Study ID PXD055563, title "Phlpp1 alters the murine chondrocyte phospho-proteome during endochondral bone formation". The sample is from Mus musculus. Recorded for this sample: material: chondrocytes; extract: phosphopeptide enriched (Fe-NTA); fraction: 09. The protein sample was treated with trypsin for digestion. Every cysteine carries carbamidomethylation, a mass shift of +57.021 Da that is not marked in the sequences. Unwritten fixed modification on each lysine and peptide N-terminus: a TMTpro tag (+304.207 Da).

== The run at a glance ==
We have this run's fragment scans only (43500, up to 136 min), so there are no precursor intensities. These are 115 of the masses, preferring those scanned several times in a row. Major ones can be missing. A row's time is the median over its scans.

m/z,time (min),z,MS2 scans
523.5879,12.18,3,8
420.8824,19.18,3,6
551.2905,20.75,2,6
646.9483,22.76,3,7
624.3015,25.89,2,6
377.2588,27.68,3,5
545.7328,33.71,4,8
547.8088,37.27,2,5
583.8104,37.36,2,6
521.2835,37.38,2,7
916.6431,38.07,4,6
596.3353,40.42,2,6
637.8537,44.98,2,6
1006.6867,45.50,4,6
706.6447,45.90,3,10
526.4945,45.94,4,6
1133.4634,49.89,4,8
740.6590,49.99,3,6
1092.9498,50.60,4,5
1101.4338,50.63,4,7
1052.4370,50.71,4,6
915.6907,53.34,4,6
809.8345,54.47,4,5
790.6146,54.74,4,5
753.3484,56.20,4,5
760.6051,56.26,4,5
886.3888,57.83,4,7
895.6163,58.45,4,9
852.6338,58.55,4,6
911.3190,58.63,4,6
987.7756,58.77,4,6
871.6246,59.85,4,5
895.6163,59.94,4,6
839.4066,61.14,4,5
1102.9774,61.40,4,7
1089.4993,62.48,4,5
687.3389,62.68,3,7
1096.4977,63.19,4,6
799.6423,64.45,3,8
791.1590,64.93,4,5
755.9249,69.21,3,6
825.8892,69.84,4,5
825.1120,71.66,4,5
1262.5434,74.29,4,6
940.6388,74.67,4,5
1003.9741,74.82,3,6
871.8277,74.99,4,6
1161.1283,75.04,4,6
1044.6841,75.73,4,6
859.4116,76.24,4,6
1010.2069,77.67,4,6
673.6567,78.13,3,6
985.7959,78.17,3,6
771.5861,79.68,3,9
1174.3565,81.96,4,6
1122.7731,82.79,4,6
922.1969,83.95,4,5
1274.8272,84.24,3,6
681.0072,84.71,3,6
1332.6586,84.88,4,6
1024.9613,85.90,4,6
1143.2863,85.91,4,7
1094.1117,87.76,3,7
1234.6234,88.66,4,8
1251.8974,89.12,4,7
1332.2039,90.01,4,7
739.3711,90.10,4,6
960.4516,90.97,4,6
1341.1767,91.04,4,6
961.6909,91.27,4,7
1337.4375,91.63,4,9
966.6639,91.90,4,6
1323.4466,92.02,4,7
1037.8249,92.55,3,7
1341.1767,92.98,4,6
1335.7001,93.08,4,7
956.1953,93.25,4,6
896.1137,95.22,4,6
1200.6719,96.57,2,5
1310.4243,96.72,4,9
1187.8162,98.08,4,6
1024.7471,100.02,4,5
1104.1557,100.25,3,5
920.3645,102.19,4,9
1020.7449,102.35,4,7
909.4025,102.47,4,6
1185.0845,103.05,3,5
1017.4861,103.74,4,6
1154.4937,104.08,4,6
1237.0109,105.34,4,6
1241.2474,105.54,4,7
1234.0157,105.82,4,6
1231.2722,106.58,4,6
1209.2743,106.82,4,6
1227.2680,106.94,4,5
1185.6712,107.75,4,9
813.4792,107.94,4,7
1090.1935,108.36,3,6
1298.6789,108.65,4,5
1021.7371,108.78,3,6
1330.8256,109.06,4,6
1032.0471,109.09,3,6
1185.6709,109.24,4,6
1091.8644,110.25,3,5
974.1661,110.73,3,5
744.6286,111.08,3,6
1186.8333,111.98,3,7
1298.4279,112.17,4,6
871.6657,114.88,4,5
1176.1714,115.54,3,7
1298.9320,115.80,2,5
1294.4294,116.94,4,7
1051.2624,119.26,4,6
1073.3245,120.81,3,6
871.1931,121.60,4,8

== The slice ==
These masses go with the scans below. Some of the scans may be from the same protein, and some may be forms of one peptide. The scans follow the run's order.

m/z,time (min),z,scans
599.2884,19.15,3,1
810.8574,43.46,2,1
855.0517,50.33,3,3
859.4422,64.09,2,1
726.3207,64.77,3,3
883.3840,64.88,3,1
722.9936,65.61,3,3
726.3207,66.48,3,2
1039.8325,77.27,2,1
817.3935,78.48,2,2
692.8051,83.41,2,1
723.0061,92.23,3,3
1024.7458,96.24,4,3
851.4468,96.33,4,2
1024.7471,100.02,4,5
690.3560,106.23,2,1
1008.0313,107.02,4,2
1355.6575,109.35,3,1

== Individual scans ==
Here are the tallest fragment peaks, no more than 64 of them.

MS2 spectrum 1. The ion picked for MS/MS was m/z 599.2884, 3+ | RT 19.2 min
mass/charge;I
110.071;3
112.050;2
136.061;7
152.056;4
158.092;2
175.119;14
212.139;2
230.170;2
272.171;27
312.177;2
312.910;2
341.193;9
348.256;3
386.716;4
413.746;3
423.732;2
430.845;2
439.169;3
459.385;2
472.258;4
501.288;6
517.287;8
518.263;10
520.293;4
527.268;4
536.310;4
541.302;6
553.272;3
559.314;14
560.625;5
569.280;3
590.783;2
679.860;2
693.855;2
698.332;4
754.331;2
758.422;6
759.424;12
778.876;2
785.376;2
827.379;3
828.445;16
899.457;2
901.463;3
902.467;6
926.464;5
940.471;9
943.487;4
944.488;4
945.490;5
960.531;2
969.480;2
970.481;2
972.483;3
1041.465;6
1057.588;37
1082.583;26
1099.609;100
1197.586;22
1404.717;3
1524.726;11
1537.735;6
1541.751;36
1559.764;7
Fragment matches:
y(1) +R: 175.119
y(2) +H: 312.177
y(4) +SQ: 527.268
y(6) +GN: 698.332
y(7) +E: 827.379
b(6): 969.480
y(1)-NH3: 158.092
b(5)-H3PO4: 758.422
b(11)-H3PO4 2+: 693.855
imm. H: 110.071
b(6) isotope: 970.481
Assignment: GNRGS[+79.9663]LEGNSQHR
ID confidence: near certain

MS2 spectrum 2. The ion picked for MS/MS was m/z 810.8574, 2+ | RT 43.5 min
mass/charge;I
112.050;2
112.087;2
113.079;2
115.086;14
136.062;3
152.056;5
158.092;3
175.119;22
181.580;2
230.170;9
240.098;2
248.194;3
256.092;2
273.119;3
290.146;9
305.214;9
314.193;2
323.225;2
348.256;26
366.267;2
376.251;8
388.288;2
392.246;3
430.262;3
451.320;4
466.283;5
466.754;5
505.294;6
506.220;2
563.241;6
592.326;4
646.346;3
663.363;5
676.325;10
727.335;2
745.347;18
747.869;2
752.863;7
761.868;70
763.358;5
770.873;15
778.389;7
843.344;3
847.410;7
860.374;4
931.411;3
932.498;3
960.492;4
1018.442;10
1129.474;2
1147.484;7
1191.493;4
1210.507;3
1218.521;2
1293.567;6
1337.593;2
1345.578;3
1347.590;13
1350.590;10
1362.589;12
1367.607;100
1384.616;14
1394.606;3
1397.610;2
Fragment matches:
y(1) +R: 175.119
y(2) +D: 290.146
y(4) +SE: 506.220
y(5) +G: 563.241
y(6) +L: 676.325
b(1) +A: 376.251
b(2) +E: 505.294
b(3) +S: 592.326
b(4) +A: 663.363
b(5) +D: 778.389
y(1)-NH3: 158.092
y(2)-NH3: 273.119
y(7)-H3PO4: 745.347
y(8)-H3PO4: 860.374
y(9)-H3PO4: 931.411
y(10)-H3PO4: 1018.442
y(11)-H3PO4: 1147.484
b(6)-H3PO4: 847.410
b(7)-H3PO4: 960.492
a(1): 348.256
prec-H3PO4 2+: 761.868
imm. R-NH3: 112.087
cleaved tag: 305.214
Assignment: AESADS[+79.9663]LGSEDR
ID confidence: near certain

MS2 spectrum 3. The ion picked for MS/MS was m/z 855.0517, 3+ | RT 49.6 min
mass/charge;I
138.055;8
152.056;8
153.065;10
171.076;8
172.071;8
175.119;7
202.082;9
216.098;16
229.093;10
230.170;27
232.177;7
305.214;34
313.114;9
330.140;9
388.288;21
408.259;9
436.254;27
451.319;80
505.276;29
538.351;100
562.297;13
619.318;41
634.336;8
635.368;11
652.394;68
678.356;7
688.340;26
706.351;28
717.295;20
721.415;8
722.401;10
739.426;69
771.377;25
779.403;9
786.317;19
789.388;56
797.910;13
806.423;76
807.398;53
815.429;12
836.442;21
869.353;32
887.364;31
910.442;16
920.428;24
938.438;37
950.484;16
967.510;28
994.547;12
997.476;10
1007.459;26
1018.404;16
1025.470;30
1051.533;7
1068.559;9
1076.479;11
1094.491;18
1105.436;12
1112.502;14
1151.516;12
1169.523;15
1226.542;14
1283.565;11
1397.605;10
Fragment matches:
y(1) +K: 451.319
y(2) +S: 538.351
y(3) +N: 652.394
y(4) +S: 739.426
y(6) +NN: 967.510
y(7) +T: 1068.559
b(1) +M: 436.254
b(4) +S[+79.9663]GG: 717.295
y(3)-NH3: 635.368
y(4)-H2O: 721.415
y(4)-NH3: 722.401
y(5)-NH3: 836.442
y(6)-NH3: 950.484
y(7)-NH3: 1051.533
b(2)-H3PO4: 505.276
b(3)-H3PO4: 562.297
b(4)-H3PO4: 619.318
b(5)-H3PO4: 706.351
b(5)-H2O: 786.317
b(6)-H3PO4: 807.398
b(6)-H2O: 887.364
b(7)-H3PO4: 938.438
b(7)-H2O: 1018.404
b(8)-H3PO4: 1025.470
b(8)-H2O: 1105.436
b(9)-H3PO4: 1112.502
b(10)-H3PO4: 1169.523
b(11)-H3PO4: 1226.542
b(12)-H3PO4: 1283.565
b(13)-H3PO4: 1397.605
a(1): 408.259
internal GN: 172.071
internal NS: 202.082
internal NT: 216.098
internal NN: 229.093
internal NTN: 330.140
cleaved tag: 305.214
Assignment: MS[+79.9663]GGSTMSSGGGNTNNSNSK
ID confidence: near certain

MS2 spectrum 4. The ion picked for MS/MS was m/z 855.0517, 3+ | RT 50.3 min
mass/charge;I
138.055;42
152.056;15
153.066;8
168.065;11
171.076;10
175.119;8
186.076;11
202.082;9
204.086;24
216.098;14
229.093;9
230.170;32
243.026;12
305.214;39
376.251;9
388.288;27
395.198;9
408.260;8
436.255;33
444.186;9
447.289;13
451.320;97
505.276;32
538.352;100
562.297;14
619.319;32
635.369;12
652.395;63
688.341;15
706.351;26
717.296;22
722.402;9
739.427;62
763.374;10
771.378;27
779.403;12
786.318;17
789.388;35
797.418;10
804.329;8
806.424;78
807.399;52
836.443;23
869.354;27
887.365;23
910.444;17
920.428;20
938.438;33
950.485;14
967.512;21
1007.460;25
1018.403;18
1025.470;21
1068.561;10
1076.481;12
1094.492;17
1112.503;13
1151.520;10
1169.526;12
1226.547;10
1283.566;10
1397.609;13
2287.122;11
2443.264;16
Same precursor as scan 3. Shared peaks include that scan's b(1), b(4), y(1), y(2), y(3), y(4), y(6) and y(7).
Fragment matches:
y(1) +K: 451.320
y(2) +S: 538.352
y(3) +N: 652.395
y(4) +S: 739.427
y(6) +NN: 967.512
y(7) +T: 1068.561
b(1) +M: 436.255
b(4) +S[+79.9663]GG: 717.296
b(5) +S: 804.329
y(3)-NH3: 635.369
y(4)-NH3: 722.402
y(5)-NH3: 836.443
y(6)-NH3: 950.485
b(2)-H3PO4: 505.276
b(3)-H3PO4: 562.297
b(4)-H3PO4: 619.319
b(5)-H3PO4: 706.351
b(5)-H2O: 786.318
b(6)-H3PO4: 807.399
b(6)-H2O: 887.365
b(7)-H3PO4: 938.438
b(7)-H2O: 1018.403
b(8)-H3PO4: 1025.470
b(9)-H3PO4: 1112.503
b(10)-H3PO4: 1169.526
b(11)-H3PO4: 1226.547
b(12)-H3PO4: 1283.566
b(13)-H3PO4: 1397.609
a(1): 408.260
internal NS: 202.082
internal NT: 216.098
internal NN: 229.093
internal NTNN: 444.186
cleaved tag: 305.214
Assignment: MS[+79.9663]GGSTMSSGGGNTNNSNSK
ID confidence: near certain

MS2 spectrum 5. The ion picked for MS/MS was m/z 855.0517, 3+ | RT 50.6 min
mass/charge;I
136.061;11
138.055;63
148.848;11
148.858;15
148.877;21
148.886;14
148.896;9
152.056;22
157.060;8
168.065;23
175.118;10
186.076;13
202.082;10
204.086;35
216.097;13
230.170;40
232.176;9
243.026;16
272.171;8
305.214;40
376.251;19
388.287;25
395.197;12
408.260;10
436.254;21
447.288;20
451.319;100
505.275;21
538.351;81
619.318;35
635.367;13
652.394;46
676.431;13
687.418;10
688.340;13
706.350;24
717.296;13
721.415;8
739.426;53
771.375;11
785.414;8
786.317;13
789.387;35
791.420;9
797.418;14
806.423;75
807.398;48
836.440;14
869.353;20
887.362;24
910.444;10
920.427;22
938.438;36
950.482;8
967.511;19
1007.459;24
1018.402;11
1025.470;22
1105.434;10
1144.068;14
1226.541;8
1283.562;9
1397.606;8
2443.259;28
Same precursor as scan 3. The peaks in common include scan 3's b(1), b(4), y(1), y(2), y(3), y(4) and y(6).
Fragment matches:
y(1) +K: 451.319
y(2) +S: 538.351
y(3) +N: 652.394
y(4) +S: 739.426
y(6) +NN: 967.511
b(1) +M: 436.254
b(4) +S[+79.9663]GG: 717.296
y(3)-NH3: 635.367
y(4)-H2O: 721.415
y(5)-NH3: 836.440
y(6)-NH3: 950.482
b(2)-H3PO4: 505.275
b(4)-H3PO4: 619.318
b(5)-H3PO4: 706.350
b(5)-H2O: 786.317
b(6)-H3PO4: 807.398
b(6)-H2O: 887.362
b(7)-H3PO4: 938.438
b(7)-H2O: 1018.402
b(8)-H3PO4: 1025.470
b(8)-H2O: 1105.434
b(11)-H3PO4: 1226.541
b(12)-H3PO4: 1283.562
b(13)-H3PO4: 1397.606
a(1): 408.260
internal NS: 202.082
internal NT: 216.097
cleaved tag: 305.214
Assignment: MS[+79.9663]GGSTMSSGGGNTNNSNSK
ID confidence: near certain

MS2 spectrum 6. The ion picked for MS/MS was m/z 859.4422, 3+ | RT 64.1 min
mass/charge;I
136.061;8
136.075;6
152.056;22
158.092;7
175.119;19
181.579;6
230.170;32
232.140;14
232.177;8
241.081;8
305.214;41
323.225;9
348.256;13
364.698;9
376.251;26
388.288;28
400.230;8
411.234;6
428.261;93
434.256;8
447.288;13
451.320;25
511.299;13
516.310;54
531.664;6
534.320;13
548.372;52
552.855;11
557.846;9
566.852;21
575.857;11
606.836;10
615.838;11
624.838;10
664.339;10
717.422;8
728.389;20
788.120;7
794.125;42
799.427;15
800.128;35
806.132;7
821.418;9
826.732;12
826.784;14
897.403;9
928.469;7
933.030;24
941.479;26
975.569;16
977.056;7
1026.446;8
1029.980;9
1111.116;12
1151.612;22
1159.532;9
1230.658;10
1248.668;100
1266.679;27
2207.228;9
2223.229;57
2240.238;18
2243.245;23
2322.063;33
Fragment matches:
y(1) +R: 175.119
y(2) +G: 232.140
y(4) +PV: 428.261
b(1) +A: 376.251
b(2) +A: 447.288
b(6) 2+: 615.838
y(1)-NH3: 158.092
y(4)-NH3: 411.234
y(5)-H3PO4: 511.299
y(10)-H3PO4: 941.479
y(12)-H3PO4: 1151.612
y(13)-H3PO4: 1248.668
y(13)-H3PO4 2+: 624.838
y(16)-H3PO4 2+: 933.030
b(3)-H3PO4: 516.310
b(6)-H3PO4 2+: 566.852
b(6)-H2O 2+: 606.836
a(1): 348.256
prec-H3PO4 3+: 826.784
cleaved tag: 305.214
Assignment: AAS[+79.9663]PSKPPISNASAT[+79.9663]PVGR
ID confidence: likely
Other candidates: AASPS[+79.9663]KPPISNASAT[+79.9663]PVGR (long shot); AAS[+79.9663]PSKPPIS[+79.9663]NASATPVGR (long shot)
Same sequence; the site is what is uncertain.

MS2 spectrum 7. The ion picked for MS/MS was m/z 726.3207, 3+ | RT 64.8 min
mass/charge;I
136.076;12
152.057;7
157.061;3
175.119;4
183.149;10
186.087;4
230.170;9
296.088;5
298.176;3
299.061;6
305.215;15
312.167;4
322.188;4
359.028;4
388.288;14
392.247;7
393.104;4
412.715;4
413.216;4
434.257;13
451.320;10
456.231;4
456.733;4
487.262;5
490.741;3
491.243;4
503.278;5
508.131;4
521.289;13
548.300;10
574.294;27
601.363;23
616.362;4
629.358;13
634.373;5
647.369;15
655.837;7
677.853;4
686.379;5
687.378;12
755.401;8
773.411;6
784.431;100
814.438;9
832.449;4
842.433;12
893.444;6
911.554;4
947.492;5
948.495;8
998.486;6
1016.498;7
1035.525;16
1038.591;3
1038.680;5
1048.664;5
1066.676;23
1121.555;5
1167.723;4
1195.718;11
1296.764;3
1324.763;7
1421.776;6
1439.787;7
Fragment matches:
y(1) +R: 175.119
y(5): 487.262
y(6) +S: 574.294
y(7) +I: 687.378
y(8) +P: 784.431
y(9) +Y: 947.492
y(11) +SS: 1121.555
b(1) +S: 392.247
y(3)-NH3: 312.167
b(3)-H3PO4: 548.300
b(4)-H3PO4: 647.369
internal PIS: 298.176
imm. Y: 136.076
cleaved tag: 305.215
Assignment: SSS[+79.9663]VGS[+79.9663]SSSYPISSAGPR
ID confidence: long shot
Other candidates: SSS[+79.9663]VGSS[+79.9663]SSYPISSAGPR (long shot); SS[+79.9663]SVGS[+79.9663]SSSYPISSAGPR (long shot); SS[+79.9663]SVGSS[+79.9663]SSYPISSAGPR (long shot)
Same sequence; the site is what is uncertain.

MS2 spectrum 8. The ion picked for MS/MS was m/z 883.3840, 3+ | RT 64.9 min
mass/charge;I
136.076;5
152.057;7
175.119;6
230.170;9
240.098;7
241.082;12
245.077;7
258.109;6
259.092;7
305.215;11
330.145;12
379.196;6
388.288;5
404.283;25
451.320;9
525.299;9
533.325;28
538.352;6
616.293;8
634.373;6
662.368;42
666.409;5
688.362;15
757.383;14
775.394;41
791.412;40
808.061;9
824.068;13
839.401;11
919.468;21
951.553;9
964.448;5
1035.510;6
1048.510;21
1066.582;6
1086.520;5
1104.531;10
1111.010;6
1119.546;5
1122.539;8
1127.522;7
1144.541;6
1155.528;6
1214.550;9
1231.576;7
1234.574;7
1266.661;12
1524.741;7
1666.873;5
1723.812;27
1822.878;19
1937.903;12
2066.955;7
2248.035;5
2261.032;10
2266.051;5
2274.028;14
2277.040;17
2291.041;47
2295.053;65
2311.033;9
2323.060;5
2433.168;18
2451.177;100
Fragment matches:
y(1) +R: 175.119
y(8): 791.412
b(2) +GY: 525.299
b(3) +Y: 688.362
b(4) +S: 775.394
b(6) +PY: 1035.510
b(7) +S: 1122.539
b(4)-H2O: 757.383
b(7)-H2O: 1104.531
imm. Y: 136.076
cleaved tag: 305.215
Assignment: GYYSPYSVSGSGS[+79.9663]T[+79.9663]AGSRTGSR
ID confidence: long shot
Other candidates: GYYSPYSVSGS[+79.9663]GST[+79.9663]AGSRTGSR (long shot); GYYSPYSVS[+79.9663]GSGST[+79.9663]AGSRTGSR (long shot); GYYSPYSVS[+79.9663]GSGS[+79.9663]TAGSRTGSR (long shot)
Same sequence; the site is what is uncertain.

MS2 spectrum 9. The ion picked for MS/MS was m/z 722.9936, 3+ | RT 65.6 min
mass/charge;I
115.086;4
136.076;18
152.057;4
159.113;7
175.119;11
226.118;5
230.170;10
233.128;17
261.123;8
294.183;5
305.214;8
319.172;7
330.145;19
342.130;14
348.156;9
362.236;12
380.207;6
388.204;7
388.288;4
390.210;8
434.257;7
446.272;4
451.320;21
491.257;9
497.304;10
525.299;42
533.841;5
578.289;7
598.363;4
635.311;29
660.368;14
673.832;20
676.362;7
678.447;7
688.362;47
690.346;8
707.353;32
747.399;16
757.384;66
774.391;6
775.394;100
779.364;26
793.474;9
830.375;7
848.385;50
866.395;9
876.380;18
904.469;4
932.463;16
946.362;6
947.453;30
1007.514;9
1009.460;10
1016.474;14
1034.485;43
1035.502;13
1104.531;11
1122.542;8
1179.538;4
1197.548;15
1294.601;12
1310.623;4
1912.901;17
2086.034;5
Fragment matches:
y(1) +R: 175.119
y(3) +GS: 319.172
y(4) +A: 390.210
y(5) +T: 491.257
y(6) +S: 578.289
y(7) +G: 635.311
y(9) +GS: 779.364
y(10) +S[+79.9663]: 946.362
b(1) +G: 362.236
b(2) +Y: 525.299
b(3) +Y: 688.362
b(4) +S: 775.394
b(6) +PY: 1035.502
b(7) +S: 1122.542
y(10)-H3PO4: 848.385
y(11)-H3PO4: 947.453
y(12)-H3PO4: 1034.485
y(13)-H3PO4: 1197.548
y(14)-H3PO4: 1294.601
b(4)-H2O: 757.384
b(7)-H2O: 1104.531
a(2): 497.304
a(3): 660.368
a(4): 747.399
a(6): 1007.514
internal PY-CO: 233.128
internal PY: 261.123
internal YSP-H2O: 330.145
internal YSP: 348.156
imm. Y: 136.076
cleaved tag: 305.214
Assignment: GYYSPYSVS[+79.9663]GSGSTAGSR
ID confidence: very likely

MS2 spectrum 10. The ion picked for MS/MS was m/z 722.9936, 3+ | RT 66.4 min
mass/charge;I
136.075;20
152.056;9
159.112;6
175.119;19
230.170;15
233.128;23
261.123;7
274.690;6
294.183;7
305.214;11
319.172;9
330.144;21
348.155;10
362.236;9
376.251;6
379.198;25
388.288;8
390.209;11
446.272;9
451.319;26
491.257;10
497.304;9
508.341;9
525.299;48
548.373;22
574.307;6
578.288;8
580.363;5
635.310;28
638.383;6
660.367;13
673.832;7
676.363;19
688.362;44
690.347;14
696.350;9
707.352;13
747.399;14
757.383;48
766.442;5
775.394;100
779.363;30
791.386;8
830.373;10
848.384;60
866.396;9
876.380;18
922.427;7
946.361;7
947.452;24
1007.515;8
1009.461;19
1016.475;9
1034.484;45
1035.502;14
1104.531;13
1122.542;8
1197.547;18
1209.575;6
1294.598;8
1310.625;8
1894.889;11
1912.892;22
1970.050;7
Same precursor as scan 9. Recurring here: that scan's y(1), y(3), y(4), y(5), y(6), y(7), y(9) and y(10).
Fragment matches:
y(1) +R: 175.119
y(3) +GS: 319.172
y(4) +A: 390.209
y(5) +T: 491.257
y(6) +S: 578.288
y(7) +G: 635.310
y(9) +GS: 779.363
y(10) +S[+79.9663]: 946.361
b(1) +G: 362.236
b(2) +Y: 525.299
b(3) +Y: 688.362
b(4) +S: 775.394
b(6) +PY: 1035.502
b(7) +S: 1122.542
y(10)-H3PO4: 848.384
y(11)-H3PO4: 947.452
y(12)-H3PO4: 1034.484
y(13)-H3PO4: 1197.547
y(14)-H3PO4: 1294.598
b(4)-H2O: 757.383
b(7)-H2O: 1104.531
b(17)-H3PO4: 1894.889
a(2): 497.304
a(3): 660.367
a(4): 747.399
a(6): 1007.515
internal PY-CO: 233.128
internal PY: 261.123
internal YSP-H2O: 330.144
internal YSP: 348.155
imm. Y: 136.075
cleaved tag: 305.214
Assignment: GYYSPYSVS[+79.9663]GSGSTAGSR
ID confidence: very likely
Other candidates: GYYSPYSVSGS[+79.9663]GSTAGSR (long shot)
Same sequence; the site is what is uncertain.

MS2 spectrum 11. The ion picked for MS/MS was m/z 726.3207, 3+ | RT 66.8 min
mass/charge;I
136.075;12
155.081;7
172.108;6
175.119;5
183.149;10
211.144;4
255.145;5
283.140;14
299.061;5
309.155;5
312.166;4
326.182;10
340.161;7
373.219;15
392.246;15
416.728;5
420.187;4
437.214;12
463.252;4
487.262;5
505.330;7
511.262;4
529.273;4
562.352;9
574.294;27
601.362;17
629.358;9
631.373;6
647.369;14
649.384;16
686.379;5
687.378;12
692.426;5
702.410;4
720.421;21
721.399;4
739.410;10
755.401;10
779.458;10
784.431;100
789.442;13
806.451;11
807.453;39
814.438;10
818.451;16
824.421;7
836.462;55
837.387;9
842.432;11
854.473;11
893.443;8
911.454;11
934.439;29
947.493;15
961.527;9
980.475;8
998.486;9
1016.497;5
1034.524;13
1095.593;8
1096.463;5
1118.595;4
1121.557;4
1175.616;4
Fragment matches:
y(1) +R: 175.119
y(5): 487.262
y(6) +S: 574.294
y(7) +I: 687.378
y(8) +P: 784.431
y(9) +Y: 947.493
y(10) +S: 1034.524
y(11) +S: 1121.557
b(1) +S: 392.246
y(2)-NH3: 255.145
y(3)-NH3: 312.166
b(4)-H3PO4: 647.369
imm. Y: 136.075
Assignment: SSS[+79.9663]VGS[+79.9663]SSSYPISSAGPR
ID confidence: long shot
Other candidates: SS[+79.9663]SVGS[+79.9663]SSSYPISSAGPR (long shot); SSS[+79.9663]VGSS[+79.9663]SSYPISSAGPR (long shot); SS[+79.9663]SVGSS[+79.9663]SSYPISSAGPR (long shot)
Same sequence; the site is what is uncertain.

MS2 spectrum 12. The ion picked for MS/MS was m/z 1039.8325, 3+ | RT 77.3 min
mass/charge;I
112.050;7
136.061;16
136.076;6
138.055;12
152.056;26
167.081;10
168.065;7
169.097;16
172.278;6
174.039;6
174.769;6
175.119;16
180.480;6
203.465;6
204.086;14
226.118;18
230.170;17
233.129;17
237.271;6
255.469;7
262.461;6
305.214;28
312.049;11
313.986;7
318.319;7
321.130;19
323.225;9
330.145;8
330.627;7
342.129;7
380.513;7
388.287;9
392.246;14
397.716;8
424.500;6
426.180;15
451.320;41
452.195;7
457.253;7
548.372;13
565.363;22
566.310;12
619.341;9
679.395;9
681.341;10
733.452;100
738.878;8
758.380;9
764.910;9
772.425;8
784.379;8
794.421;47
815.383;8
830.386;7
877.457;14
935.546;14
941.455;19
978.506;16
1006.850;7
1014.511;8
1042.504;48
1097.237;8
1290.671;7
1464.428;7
Fragment matches:
y(1) +K: 451.320
y(2) +N: 565.363
y(4) +PA: 733.452
y(6) +TT: 935.546
b(1) +S: 392.246
b(3) +SS: 566.310
b(4) +L: 679.395
b(5) +D: 794.421
b(6) +M[+15.9949]: 941.455
b(7) +T: 1042.504
y(12)-H3PO4 2+: 764.910
b(6)-CH4SO: 877.457
b(7)-CH4SO: 978.506
a(7): 1014.511
imm. Y: 136.076
cleaved tag: 305.214
Assignment: SSSLDM[+15.9949]TPYSTPQMS[+79.9663]PATTPANK with an M+1 precursor
ID confidence: likely
Other candidates: SSSLDM[+15.9949]TPYST[+79.9663]PQMSPATTPANK with an M+1 precursor (long shot)
Same sequence; the site is what is uncertain.

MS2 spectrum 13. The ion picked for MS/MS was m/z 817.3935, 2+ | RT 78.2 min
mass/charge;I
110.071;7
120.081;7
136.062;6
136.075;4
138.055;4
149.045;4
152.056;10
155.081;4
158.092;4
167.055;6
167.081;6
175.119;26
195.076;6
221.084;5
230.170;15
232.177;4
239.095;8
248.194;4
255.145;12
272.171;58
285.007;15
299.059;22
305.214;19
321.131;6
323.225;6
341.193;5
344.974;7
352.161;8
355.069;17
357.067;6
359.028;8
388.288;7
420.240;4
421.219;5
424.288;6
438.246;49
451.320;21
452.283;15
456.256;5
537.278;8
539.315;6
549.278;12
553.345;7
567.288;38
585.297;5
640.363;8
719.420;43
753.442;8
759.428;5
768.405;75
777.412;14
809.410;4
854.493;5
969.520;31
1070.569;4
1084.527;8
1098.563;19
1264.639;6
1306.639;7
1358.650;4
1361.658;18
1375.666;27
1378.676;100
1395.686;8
Fragment matches:
y(1) +R: 175.119
y(2) +P: 272.171
b(1) +F: 452.283
b(2) +S: 539.315
b(3) +T: 640.363
b(4) +L: 753.442
b(5) +T: 854.493
b(6) +D: 969.520
b(7) +E: 1098.563
y(1)-NH3: 158.092
y(2)-NH3: 255.145
y(3)-H3PO4: 341.193
y(4)-H3PO4: 438.246
y(5)-H3PO4: 567.288
y(10)-H3PO4: 1084.527
b(9)-H3PO4: 1264.639
a(1): 424.288
a(7): 1070.569
prec-H3PO4 2+: 768.405
imm. F: 120.081
cleaved tag: 305.214
Assignment: FSTLTDEPS[+79.9663]PR
ID confidence: near certain

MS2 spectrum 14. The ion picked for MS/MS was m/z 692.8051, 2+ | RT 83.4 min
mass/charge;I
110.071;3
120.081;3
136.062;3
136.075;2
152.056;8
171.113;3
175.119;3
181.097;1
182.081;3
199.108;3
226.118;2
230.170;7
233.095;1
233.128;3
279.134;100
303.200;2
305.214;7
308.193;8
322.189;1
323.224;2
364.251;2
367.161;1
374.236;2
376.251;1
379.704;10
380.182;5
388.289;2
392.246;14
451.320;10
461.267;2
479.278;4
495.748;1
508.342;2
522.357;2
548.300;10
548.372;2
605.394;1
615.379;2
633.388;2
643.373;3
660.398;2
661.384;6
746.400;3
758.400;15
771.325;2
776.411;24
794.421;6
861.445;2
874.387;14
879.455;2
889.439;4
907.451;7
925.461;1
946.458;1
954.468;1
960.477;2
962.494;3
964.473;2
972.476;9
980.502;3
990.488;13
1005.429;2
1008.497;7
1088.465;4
Fragment matches:
y(1) +Y: 182.081
y(2) +P: 279.134
y(3) +T: 380.182
b(1) +S: 392.246
b(2) +S: 479.278
b(5) +S[+79.9663]LD: 874.387
b(6) +M: 1005.429
b(2)-H2O: 461.267
b(3)-H3PO4: 548.300
b(4)-H3PO4: 661.384
b(5)-H3PO4: 776.411
b(6)-H3PO4: 907.451
b(7)-H3PO4: 1008.497
b(7)-H2O: 1088.465
a(1): 364.251
internal TP-CO: 171.113
internal TP-H2O: 181.097
internal TP: 199.108
internal MT: 233.095
imm. Y: 136.075
cleaved tag: 305.214
Assignment: SSS[+79.9663]LDMTPY
ID confidence: near certain

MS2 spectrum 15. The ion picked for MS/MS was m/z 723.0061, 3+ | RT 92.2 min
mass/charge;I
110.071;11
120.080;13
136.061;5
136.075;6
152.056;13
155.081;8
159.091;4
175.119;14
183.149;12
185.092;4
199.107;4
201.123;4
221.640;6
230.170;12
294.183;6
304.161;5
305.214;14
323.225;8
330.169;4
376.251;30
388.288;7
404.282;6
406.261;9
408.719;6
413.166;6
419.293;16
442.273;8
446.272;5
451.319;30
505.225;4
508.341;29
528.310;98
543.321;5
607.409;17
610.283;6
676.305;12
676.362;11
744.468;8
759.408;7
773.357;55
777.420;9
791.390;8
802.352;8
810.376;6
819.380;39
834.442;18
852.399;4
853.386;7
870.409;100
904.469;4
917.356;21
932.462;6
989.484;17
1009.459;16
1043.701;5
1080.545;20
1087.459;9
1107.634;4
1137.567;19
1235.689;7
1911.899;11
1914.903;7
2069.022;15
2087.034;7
Fragment matches:
y(1) +R: 175.119
y(2) +E: 304.161
y(5) +GWE: 676.305
y(6) +P: 773.357
y(7) +P: 870.409
y(9) +PL: 1080.545
y(10) +G: 1137.567
b(1) +T: 406.261
b(5): 917.356
b(7) +LG: 1087.459
y(7)-H2O: 852.399
y(7)-NH3: 853.386
b(5)-H3PO4: 819.380
b(6)-H3PO4: 932.462
b(7)-H3PO4: 989.484
imm. W: 159.091
cleaved tag: 305.214
Assignment: TDS[+79.9663]NDLGPLPPGWEER
ID confidence: near certain

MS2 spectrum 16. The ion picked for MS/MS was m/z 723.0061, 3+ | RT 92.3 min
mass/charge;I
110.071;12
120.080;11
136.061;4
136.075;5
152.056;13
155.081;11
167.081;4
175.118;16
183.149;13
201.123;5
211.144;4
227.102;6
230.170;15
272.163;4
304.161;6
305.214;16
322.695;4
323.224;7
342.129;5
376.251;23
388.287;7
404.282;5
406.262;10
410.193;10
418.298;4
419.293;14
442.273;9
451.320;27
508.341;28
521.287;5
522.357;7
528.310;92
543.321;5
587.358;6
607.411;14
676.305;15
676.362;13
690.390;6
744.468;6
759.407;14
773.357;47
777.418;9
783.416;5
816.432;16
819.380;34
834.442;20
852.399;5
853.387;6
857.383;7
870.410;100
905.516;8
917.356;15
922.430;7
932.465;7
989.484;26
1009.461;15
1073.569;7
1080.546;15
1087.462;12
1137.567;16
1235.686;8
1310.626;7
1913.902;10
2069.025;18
Same precursor as scan 15 and at about the same time. The peaks in common include scan 15's b(7), y(1), y(2), y(5), y(6), y(7), y(9) and y(10).
Fragment matches:
y(1) +R: 175.118
y(2) +E: 304.161
y(5) +GWE: 676.305
y(6) +P: 773.357
y(7) +P: 870.410
y(9) +PL: 1080.546
y(10) +G: 1137.567
b(1) +T: 406.262
b(2) +D: 521.287
b(5) +S[+79.9663]ND: 917.356
b(7) +LG: 1087.462
y(7)-H2O: 852.399
y(7)-NH3: 853.387
b(5)-H3PO4: 819.380
b(6)-H3PO4: 932.465
b(7)-H3PO4: 989.484
cleaved tag: 305.214
Assignment: TDS[+79.9663]NDLGPLPPGWEER
ID confidence: near certain

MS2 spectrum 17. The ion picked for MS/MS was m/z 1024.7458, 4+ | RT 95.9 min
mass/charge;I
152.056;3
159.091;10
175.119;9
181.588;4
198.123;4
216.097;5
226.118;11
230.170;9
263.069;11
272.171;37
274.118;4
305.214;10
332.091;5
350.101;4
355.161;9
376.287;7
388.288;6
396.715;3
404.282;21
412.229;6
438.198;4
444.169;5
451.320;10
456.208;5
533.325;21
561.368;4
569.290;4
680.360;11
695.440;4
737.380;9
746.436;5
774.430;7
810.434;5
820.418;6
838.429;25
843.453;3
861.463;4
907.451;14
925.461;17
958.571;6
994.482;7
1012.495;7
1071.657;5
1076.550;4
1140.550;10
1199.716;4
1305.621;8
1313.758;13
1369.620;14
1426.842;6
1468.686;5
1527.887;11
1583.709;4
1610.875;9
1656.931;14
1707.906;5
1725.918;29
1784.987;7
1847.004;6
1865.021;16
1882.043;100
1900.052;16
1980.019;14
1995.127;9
Fragment matches:
y(1) +R: 175.119
y(2) +P: 272.171
y(14): 1980.019
b(1) +V: 404.282
b(2) +E: 533.325
b(3) +M[+15.9949]: 680.360
b(4) +G: 737.380
b(5) +T: 838.429
b(6) +S: 925.461
b(7) +S: 1012.495
b(8) +Q: 1140.550
b(10) +ND: 1369.620
b(11) +V: 1468.686
b(12) +D: 1583.709
y(4)-H3PO4: 412.229
y(6)-H3PO4: 958.571
y(7)-H3PO4: 1071.657
y(8)-H3PO4: 1199.716
y(9)-H3PO4: 1313.758
y(10)-H3PO4: 1426.842
y(11)-H3PO4: 1527.887
y(12)-H3PO4: 1656.931
y(13)-H3PO4: 1784.987
y(14)-H3PO4: 1882.043
y(15)-H3PO4: 1995.127
b(5)-CH4SO: 774.430
b(5)-H2O: 820.418
b(6)-CH4SO: 861.463
b(6)-H2O: 907.451
b(7)-H2O: 994.482
b(8)-CH4SO: 1076.550
b(10)-CH4SO: 1305.621
a(1): 376.287
a(5): 810.434
internal PQ-CO: 198.123
internal SQ: 216.097
internal PQ: 226.118
internal DM[+15.9949]: 263.069
internal SW: 274.118
internal DM[+15.9949]S-H2O: 332.091
internal DM[+15.9949]S: 350.101
internal PQE: 355.161
internal NDVD: 444.169
internal PQET: 456.208
internal PQETL: 569.290
imm. W: 159.091
cleaved tag: 305.214
Assignment: VEM[+15.9949]GTSSQNDVDM[+15.9949]SWIPQETLNQINKAS[+79.9663]PR
ID confidence: near certain

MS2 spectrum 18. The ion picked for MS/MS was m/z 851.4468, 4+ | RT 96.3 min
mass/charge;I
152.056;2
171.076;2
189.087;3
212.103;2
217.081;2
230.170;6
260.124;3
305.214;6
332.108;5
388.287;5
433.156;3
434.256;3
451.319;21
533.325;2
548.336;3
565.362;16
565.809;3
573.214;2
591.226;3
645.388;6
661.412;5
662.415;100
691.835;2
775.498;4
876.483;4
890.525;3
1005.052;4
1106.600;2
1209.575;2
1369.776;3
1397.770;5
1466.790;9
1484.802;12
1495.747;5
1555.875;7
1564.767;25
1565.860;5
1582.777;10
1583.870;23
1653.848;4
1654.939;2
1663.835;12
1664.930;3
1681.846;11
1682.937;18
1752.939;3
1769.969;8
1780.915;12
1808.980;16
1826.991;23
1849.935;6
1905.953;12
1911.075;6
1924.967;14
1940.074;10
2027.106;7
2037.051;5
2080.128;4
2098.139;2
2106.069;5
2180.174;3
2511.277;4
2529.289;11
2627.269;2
Fragment matches:
y(1) +K: 451.319
y(2) +N: 565.362
y(3) +P: 662.415
y(4) +I: 775.498
y(5) +D: 890.525
y(7) +SE: 1106.600
b(1) +E: 434.256
b(2) +V: 533.325
b(10) 2+: 691.835
b(11) +L: 1495.747
b(12) +S: 1582.777
b(13) +V: 1681.846
b(14) +V: 1780.915
b(16) +SG: 1924.967
y(2)-NH3: 548.336
y(3)-NH3: 645.388
b(8)-H3PO4 2+: 565.809
b(11)-H3PO4: 1397.770
b(12)-H3PO4: 1484.802
b(12)-H2O: 1564.767
b(13)-H3PO4: 1583.870
b(13)-H2O: 1663.835
b(14)-H3PO4: 1682.937
b(15)-H3PO4: 1769.969
b(15)-H2O: 1849.935
b(16)-H3PO4: 1826.991
b(17)-H3PO4: 1940.074
b(18)-H3PO4: 2027.106
b(19)-H3PO4: 2098.139
a(13): 1653.848
internal TS-H2O: 171.076
internal TS: 189.087
internal PN: 212.103
internal SE: 217.081
internal SAT: 260.124
internal SED: 332.108
internal TSED: 433.156
cleaved tag: 305.214
Assignment: EVSSRPST[+79.9663]PGLSVVSGISATSEDIPNK
ID confidence: toss-up
Other candidates: EVS[+79.9663]SRPSTPGLSVVSGISATSEDIPNK (long shot); EVSS[+79.9663]RPSTPGLSVVSGISATSEDIPNK (long shot); EVSSRPS[+79.9663]TPGLSVVSGISATSEDIPNK (long shot)
Same sequence; the site is what is uncertain.

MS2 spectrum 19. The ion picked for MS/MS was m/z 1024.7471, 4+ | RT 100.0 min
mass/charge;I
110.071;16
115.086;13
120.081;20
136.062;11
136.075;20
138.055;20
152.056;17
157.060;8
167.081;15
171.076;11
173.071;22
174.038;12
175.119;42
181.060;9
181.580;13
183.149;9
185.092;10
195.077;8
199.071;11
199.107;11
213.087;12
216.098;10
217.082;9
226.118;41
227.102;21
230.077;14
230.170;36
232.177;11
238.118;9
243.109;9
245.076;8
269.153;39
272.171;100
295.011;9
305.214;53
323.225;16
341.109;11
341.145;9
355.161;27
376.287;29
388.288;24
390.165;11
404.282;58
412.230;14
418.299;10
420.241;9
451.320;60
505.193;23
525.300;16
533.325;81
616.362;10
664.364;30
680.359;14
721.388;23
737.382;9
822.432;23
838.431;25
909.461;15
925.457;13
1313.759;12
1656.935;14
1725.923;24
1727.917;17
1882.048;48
Same precursor as scan 17, but 4 min later. Shared peaks include that scan's b(1), b(2), b(3), b(4), b(5), b(6), y(1) and y(2).
Fragment matches:
y(1) +R: 175.119
y(2) +P: 272.171
b(1) +V: 404.282
b(2) +E: 533.325
b(3) +M[+15.9949]: 680.359
b(4) +G: 737.382
b(5) +T: 838.431
b(6) +S: 925.457
y(4)-H3PO4: 412.230
y(9)-H3PO4: 1313.759
y(12)-H3PO4: 1656.935
y(14)-H3PO4: 1882.048
b(3)-CH4SO: 616.362
a(1): 376.287
internal PQE: 355.161
cleaved tag: 305.214
Assignment: VEM[+15.9949]GTSSQNDVDM[+15.9949]SWIPQETLNQINKAS[+79.9663]PR
ID confidence: very likely

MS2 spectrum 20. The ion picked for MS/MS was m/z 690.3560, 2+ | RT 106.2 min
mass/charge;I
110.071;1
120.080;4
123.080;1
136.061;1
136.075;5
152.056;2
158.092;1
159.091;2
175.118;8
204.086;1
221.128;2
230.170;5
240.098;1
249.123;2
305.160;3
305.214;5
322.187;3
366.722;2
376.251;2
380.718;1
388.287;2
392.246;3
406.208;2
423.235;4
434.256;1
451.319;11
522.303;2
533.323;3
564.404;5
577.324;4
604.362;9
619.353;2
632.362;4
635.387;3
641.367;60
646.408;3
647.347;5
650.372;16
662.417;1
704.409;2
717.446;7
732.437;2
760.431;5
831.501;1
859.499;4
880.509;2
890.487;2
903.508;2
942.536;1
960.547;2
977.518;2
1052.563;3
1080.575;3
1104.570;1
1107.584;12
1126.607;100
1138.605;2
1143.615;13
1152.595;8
Fragment matches:
y(1) +R: 175.118
y(2) +F: 322.187
y(3) +T: 423.235
y(4) +V: 522.303
y(5) +L: 635.387
b(1) +S: 392.246
y(1)-NH3: 158.092
y(2)-NH3: 305.160
y(3)-NH3: 406.208
y(6)-H3PO4: 704.409
y(7)-H3PO4: 890.487
b(3)-H3PO4: 647.347
b(4)-H3PO4: 760.431
b(5)-H3PO4: 859.499
b(6)-H3PO4: 960.547
prec-H3PO4 2+: 641.367
imm. F: 120.080
imm. W: 159.091
cleaved tag: 305.214
Assignment: SWS[+79.9663]LVTFR
ID confidence: near certain

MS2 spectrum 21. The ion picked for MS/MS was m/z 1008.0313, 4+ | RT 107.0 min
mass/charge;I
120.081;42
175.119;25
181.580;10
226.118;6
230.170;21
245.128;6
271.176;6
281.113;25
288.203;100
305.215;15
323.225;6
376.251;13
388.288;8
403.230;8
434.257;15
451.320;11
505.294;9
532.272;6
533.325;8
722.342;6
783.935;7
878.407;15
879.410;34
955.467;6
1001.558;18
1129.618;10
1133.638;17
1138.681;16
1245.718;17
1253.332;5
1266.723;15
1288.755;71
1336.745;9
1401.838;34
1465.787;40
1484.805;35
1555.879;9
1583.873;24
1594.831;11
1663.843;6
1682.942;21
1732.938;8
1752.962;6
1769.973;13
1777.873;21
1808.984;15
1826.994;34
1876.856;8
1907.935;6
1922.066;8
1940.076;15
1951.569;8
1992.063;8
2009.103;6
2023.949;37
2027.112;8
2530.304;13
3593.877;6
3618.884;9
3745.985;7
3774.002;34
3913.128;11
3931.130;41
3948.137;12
Fragment matches:
y(1) +R: 175.119
y(2) +L: 288.203
y(3) +D: 403.230
y(4) +E: 532.272
y(8): 1288.755
y(9) +I: 1401.838
y(12) +SED: 1732.938
y(15) +SAT: 1992.063
b(1) +E: 434.257
b(2) +V: 533.325
y(2)-NH3: 271.176
b(12)-H3PO4: 1484.805
b(13)-H3PO4: 1583.873
b(13)-H2O: 1663.843
b(14)-H3PO4: 1682.942
b(15)-H3PO4: 1769.973
b(16)-H3PO4: 1826.994
b(16)-NH3: 1907.935
b(17)-H3PO4: 1940.076
b(18)-H3PO4: 2027.112
b(23)-H3PO4: 2530.304
internal PNKIED: 1001.558
cleaved tag: 305.215
Assignment: EVS[+79.9663]SRPSTPGLSVVSGISATSEDIPNKIEDLR
ID confidence: long shot
Other candidates: EVSS[+79.9663]RPSTPGLSVVSGISATSEDIPNKIEDLR (long shot); EVSSRPST[+79.9663]PGLSVVSGISATSEDIPNKIEDLR (long shot); EVSSRPS[+79.9663]TPGLSVVSGISATSEDIPNKIEDLR (long shot)
Same sequence; the site is what is uncertain.

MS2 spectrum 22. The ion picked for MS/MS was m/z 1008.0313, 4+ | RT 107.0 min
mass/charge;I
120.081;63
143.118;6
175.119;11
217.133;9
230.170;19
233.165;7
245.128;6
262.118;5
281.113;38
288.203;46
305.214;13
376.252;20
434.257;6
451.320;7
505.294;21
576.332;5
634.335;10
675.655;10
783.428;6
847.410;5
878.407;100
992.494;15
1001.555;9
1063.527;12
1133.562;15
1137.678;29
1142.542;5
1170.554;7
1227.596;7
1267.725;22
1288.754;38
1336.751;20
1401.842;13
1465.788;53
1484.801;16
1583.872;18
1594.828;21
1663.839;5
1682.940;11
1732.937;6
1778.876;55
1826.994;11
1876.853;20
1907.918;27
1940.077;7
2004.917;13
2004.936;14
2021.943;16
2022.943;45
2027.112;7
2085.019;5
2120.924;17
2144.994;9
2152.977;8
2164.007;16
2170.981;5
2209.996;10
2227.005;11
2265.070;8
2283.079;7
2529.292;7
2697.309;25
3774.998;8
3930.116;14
Fragment matches:
y(1) +R: 175.119
y(2) +L: 288.203
y(8): 1288.754
y(9) +I: 1401.842
y(12) +SED: 1732.937
y(19) 3+: 783.428
b(1) +E: 434.257
b(12)-H3PO4: 1484.801
b(13)-H3PO4: 1583.872
b(13)-H2O: 1663.839
b(14)-H3PO4: 1682.940
b(16)-H3PO4: 1826.994
b(17)-H3PO4: 1940.077
b(18)-H3PO4: 2027.112
internal PNKIED: 1001.555
cleaved tag: 305.214
Assignment: EVS[+79.9663]SRPSTPGLSVVSGISATSEDIPNKIEDLR
ID confidence: long shot
Other candidates: EVSS[+79.9663]RPSTPGLSVVSGISATSEDIPNKIEDLR (long shot); EVSSRPST[+79.9663]PGLSVVSGISATSEDIPNKIEDLR (long shot); EVSSRPS[+79.9663]TPGLSVVSGISATSEDIPNKIEDLR (long shot)
Same sequence; the site is what is uncertain.

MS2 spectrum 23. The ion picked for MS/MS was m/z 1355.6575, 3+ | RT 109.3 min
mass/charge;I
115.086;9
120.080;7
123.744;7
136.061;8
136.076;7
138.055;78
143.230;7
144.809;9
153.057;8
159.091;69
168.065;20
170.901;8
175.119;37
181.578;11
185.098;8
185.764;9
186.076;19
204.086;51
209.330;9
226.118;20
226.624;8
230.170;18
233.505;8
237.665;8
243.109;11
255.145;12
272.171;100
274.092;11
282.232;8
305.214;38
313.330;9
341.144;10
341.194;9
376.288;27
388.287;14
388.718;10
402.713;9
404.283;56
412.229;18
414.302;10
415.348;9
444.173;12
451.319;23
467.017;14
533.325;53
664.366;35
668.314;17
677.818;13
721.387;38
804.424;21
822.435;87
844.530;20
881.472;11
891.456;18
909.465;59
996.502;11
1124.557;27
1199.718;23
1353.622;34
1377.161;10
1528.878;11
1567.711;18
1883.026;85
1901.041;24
Fragment matches:
y(1) +R: 175.119
y(2) +P: 272.171
b(1) +V: 404.283
b(2) +E: 533.325
b(3) +M: 664.366
b(4) +G: 721.387
b(5) +T: 822.435
b(6) +S: 909.465
b(7) +S: 996.502
b(8) +Q: 1124.557
b(10) +ND: 1353.622
b(12) +VD: 1567.711
y(2)-NH3: 255.145
y(3)-H3PO4: 341.194
y(4)-H3PO4: 412.229
y(5)-H3PO4: 844.530
y(8)-H3PO4: 1199.718
b(5)-H2O: 804.424
b(6)-H2O: 891.456
a(1): 376.288
a(6): 881.472
internal PQ: 226.118
internal QN: 243.109
internal NDVD: 444.173
imm. W: 159.091
cleaved tag: 305.214
Assignment: VEMGTSSQNDVDMSWIPQETLNQINKAS[+79.9663]PR with an M+1 precursor
ID confidence: very likely
Other candidates: VEMGTSSQNDVDMS[+79.9663]WIPQETLN[+0.9840]QINKASPR (long shot)

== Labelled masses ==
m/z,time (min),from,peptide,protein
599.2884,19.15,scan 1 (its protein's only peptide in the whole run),GNRGS[+79.9663]LEGNSQHR,Farp2 (rests on one peptide)
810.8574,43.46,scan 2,AESADS[+79.9663]LGSEDR,Anln
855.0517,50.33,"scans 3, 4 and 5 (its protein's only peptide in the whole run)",MS[+79.9663]GGSTMSSGGGNTNNSNSK,Ldb1 (rests on one peptide)
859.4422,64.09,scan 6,AAS[+79.9663]PSKPPISNASAT[+79.9663]PVGR (site uncertain),Anln
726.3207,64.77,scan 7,SSS[+79.9663]VGS[+79.9663]SSSYPISSAGPR (only a guess),"Plec, if the peptide is right"
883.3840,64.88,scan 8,GYYSPYSVSGSGS[+79.9663]T[+79.9663]AGSRTGSR (only a guess),"Plec, if the peptide is right"
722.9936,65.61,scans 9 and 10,GYYSPYSVS[+79.9663]GSGSTAGSR,Plec
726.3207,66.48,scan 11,SSS[+79.9663]VGS[+79.9663]SSSYPISSAGPR (site uncertain),Plec
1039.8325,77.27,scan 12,SSSLDM[+15.9949]TPYSTPQMS[+79.9663]PATTPANK with an M+1 precursor (site uncertain),Gapvd1
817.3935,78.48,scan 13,FSTLTDEPS[+79.9663]PR,Gapvd1
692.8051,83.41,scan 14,SSS[+79.9663]LDMTPY,Gapvd1
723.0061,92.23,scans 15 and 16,TDS[+79.9663]NDLGPLPPGWEER,Nedd4
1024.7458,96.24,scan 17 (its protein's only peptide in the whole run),VEM[+15.9949]GTSSQNDVDM[+15.9949]SWIPQETLNQINKAS[+79.9663]PR,Ssr1 (rests on one peptide)
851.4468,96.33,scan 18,EVSSRPST[+79.9663]PGLSVVSGISATSEDIPNK (site uncertain),Gapvd1
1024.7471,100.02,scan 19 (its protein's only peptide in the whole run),VEM[+15.9949]GTSSQNDVDM[+15.9949]SWIPQETLNQINKAS[+79.9663]PR,Ssr1 (rests on one peptide)
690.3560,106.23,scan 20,SWS[+79.9663]LVTFR,Plec
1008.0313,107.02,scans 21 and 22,EVS[+79.9663]SRPSTPGLSVVSGISATSEDIPNKIEDLR (site uncertain),Gapvd1
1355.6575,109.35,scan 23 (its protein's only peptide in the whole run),VEMGTSSQNDVDMSWIPQETLNQINKAS[+79.9663]PR with an M+1 precursor (modification uncertain),Ssr1 (rests on one peptide)

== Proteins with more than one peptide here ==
- Scans 2 and 6: 2 peptides of Anillin (Anln, Q8K298). These scans cover residues 178-196 and 651-662 of its 1121 residues.
- Scans 9, 10, 11 and 20: 3 peptides of Plectin (Plec, Q9QXS1). These scans cover residues 1053-1060, 4391-4408 and 4617-4634 of its 4691 residues. Scans 7 and 8 may belong here too.
- Scans 12, 13, 14, 18, 21 and 22: 5 peptides of GTPase-activating protein and VPS9 domain-containing protein 1 (Gapvd1, Q6PAR5). These scans cover residues 452-474, 755-786 and 1009-1019 of its 1458 residues.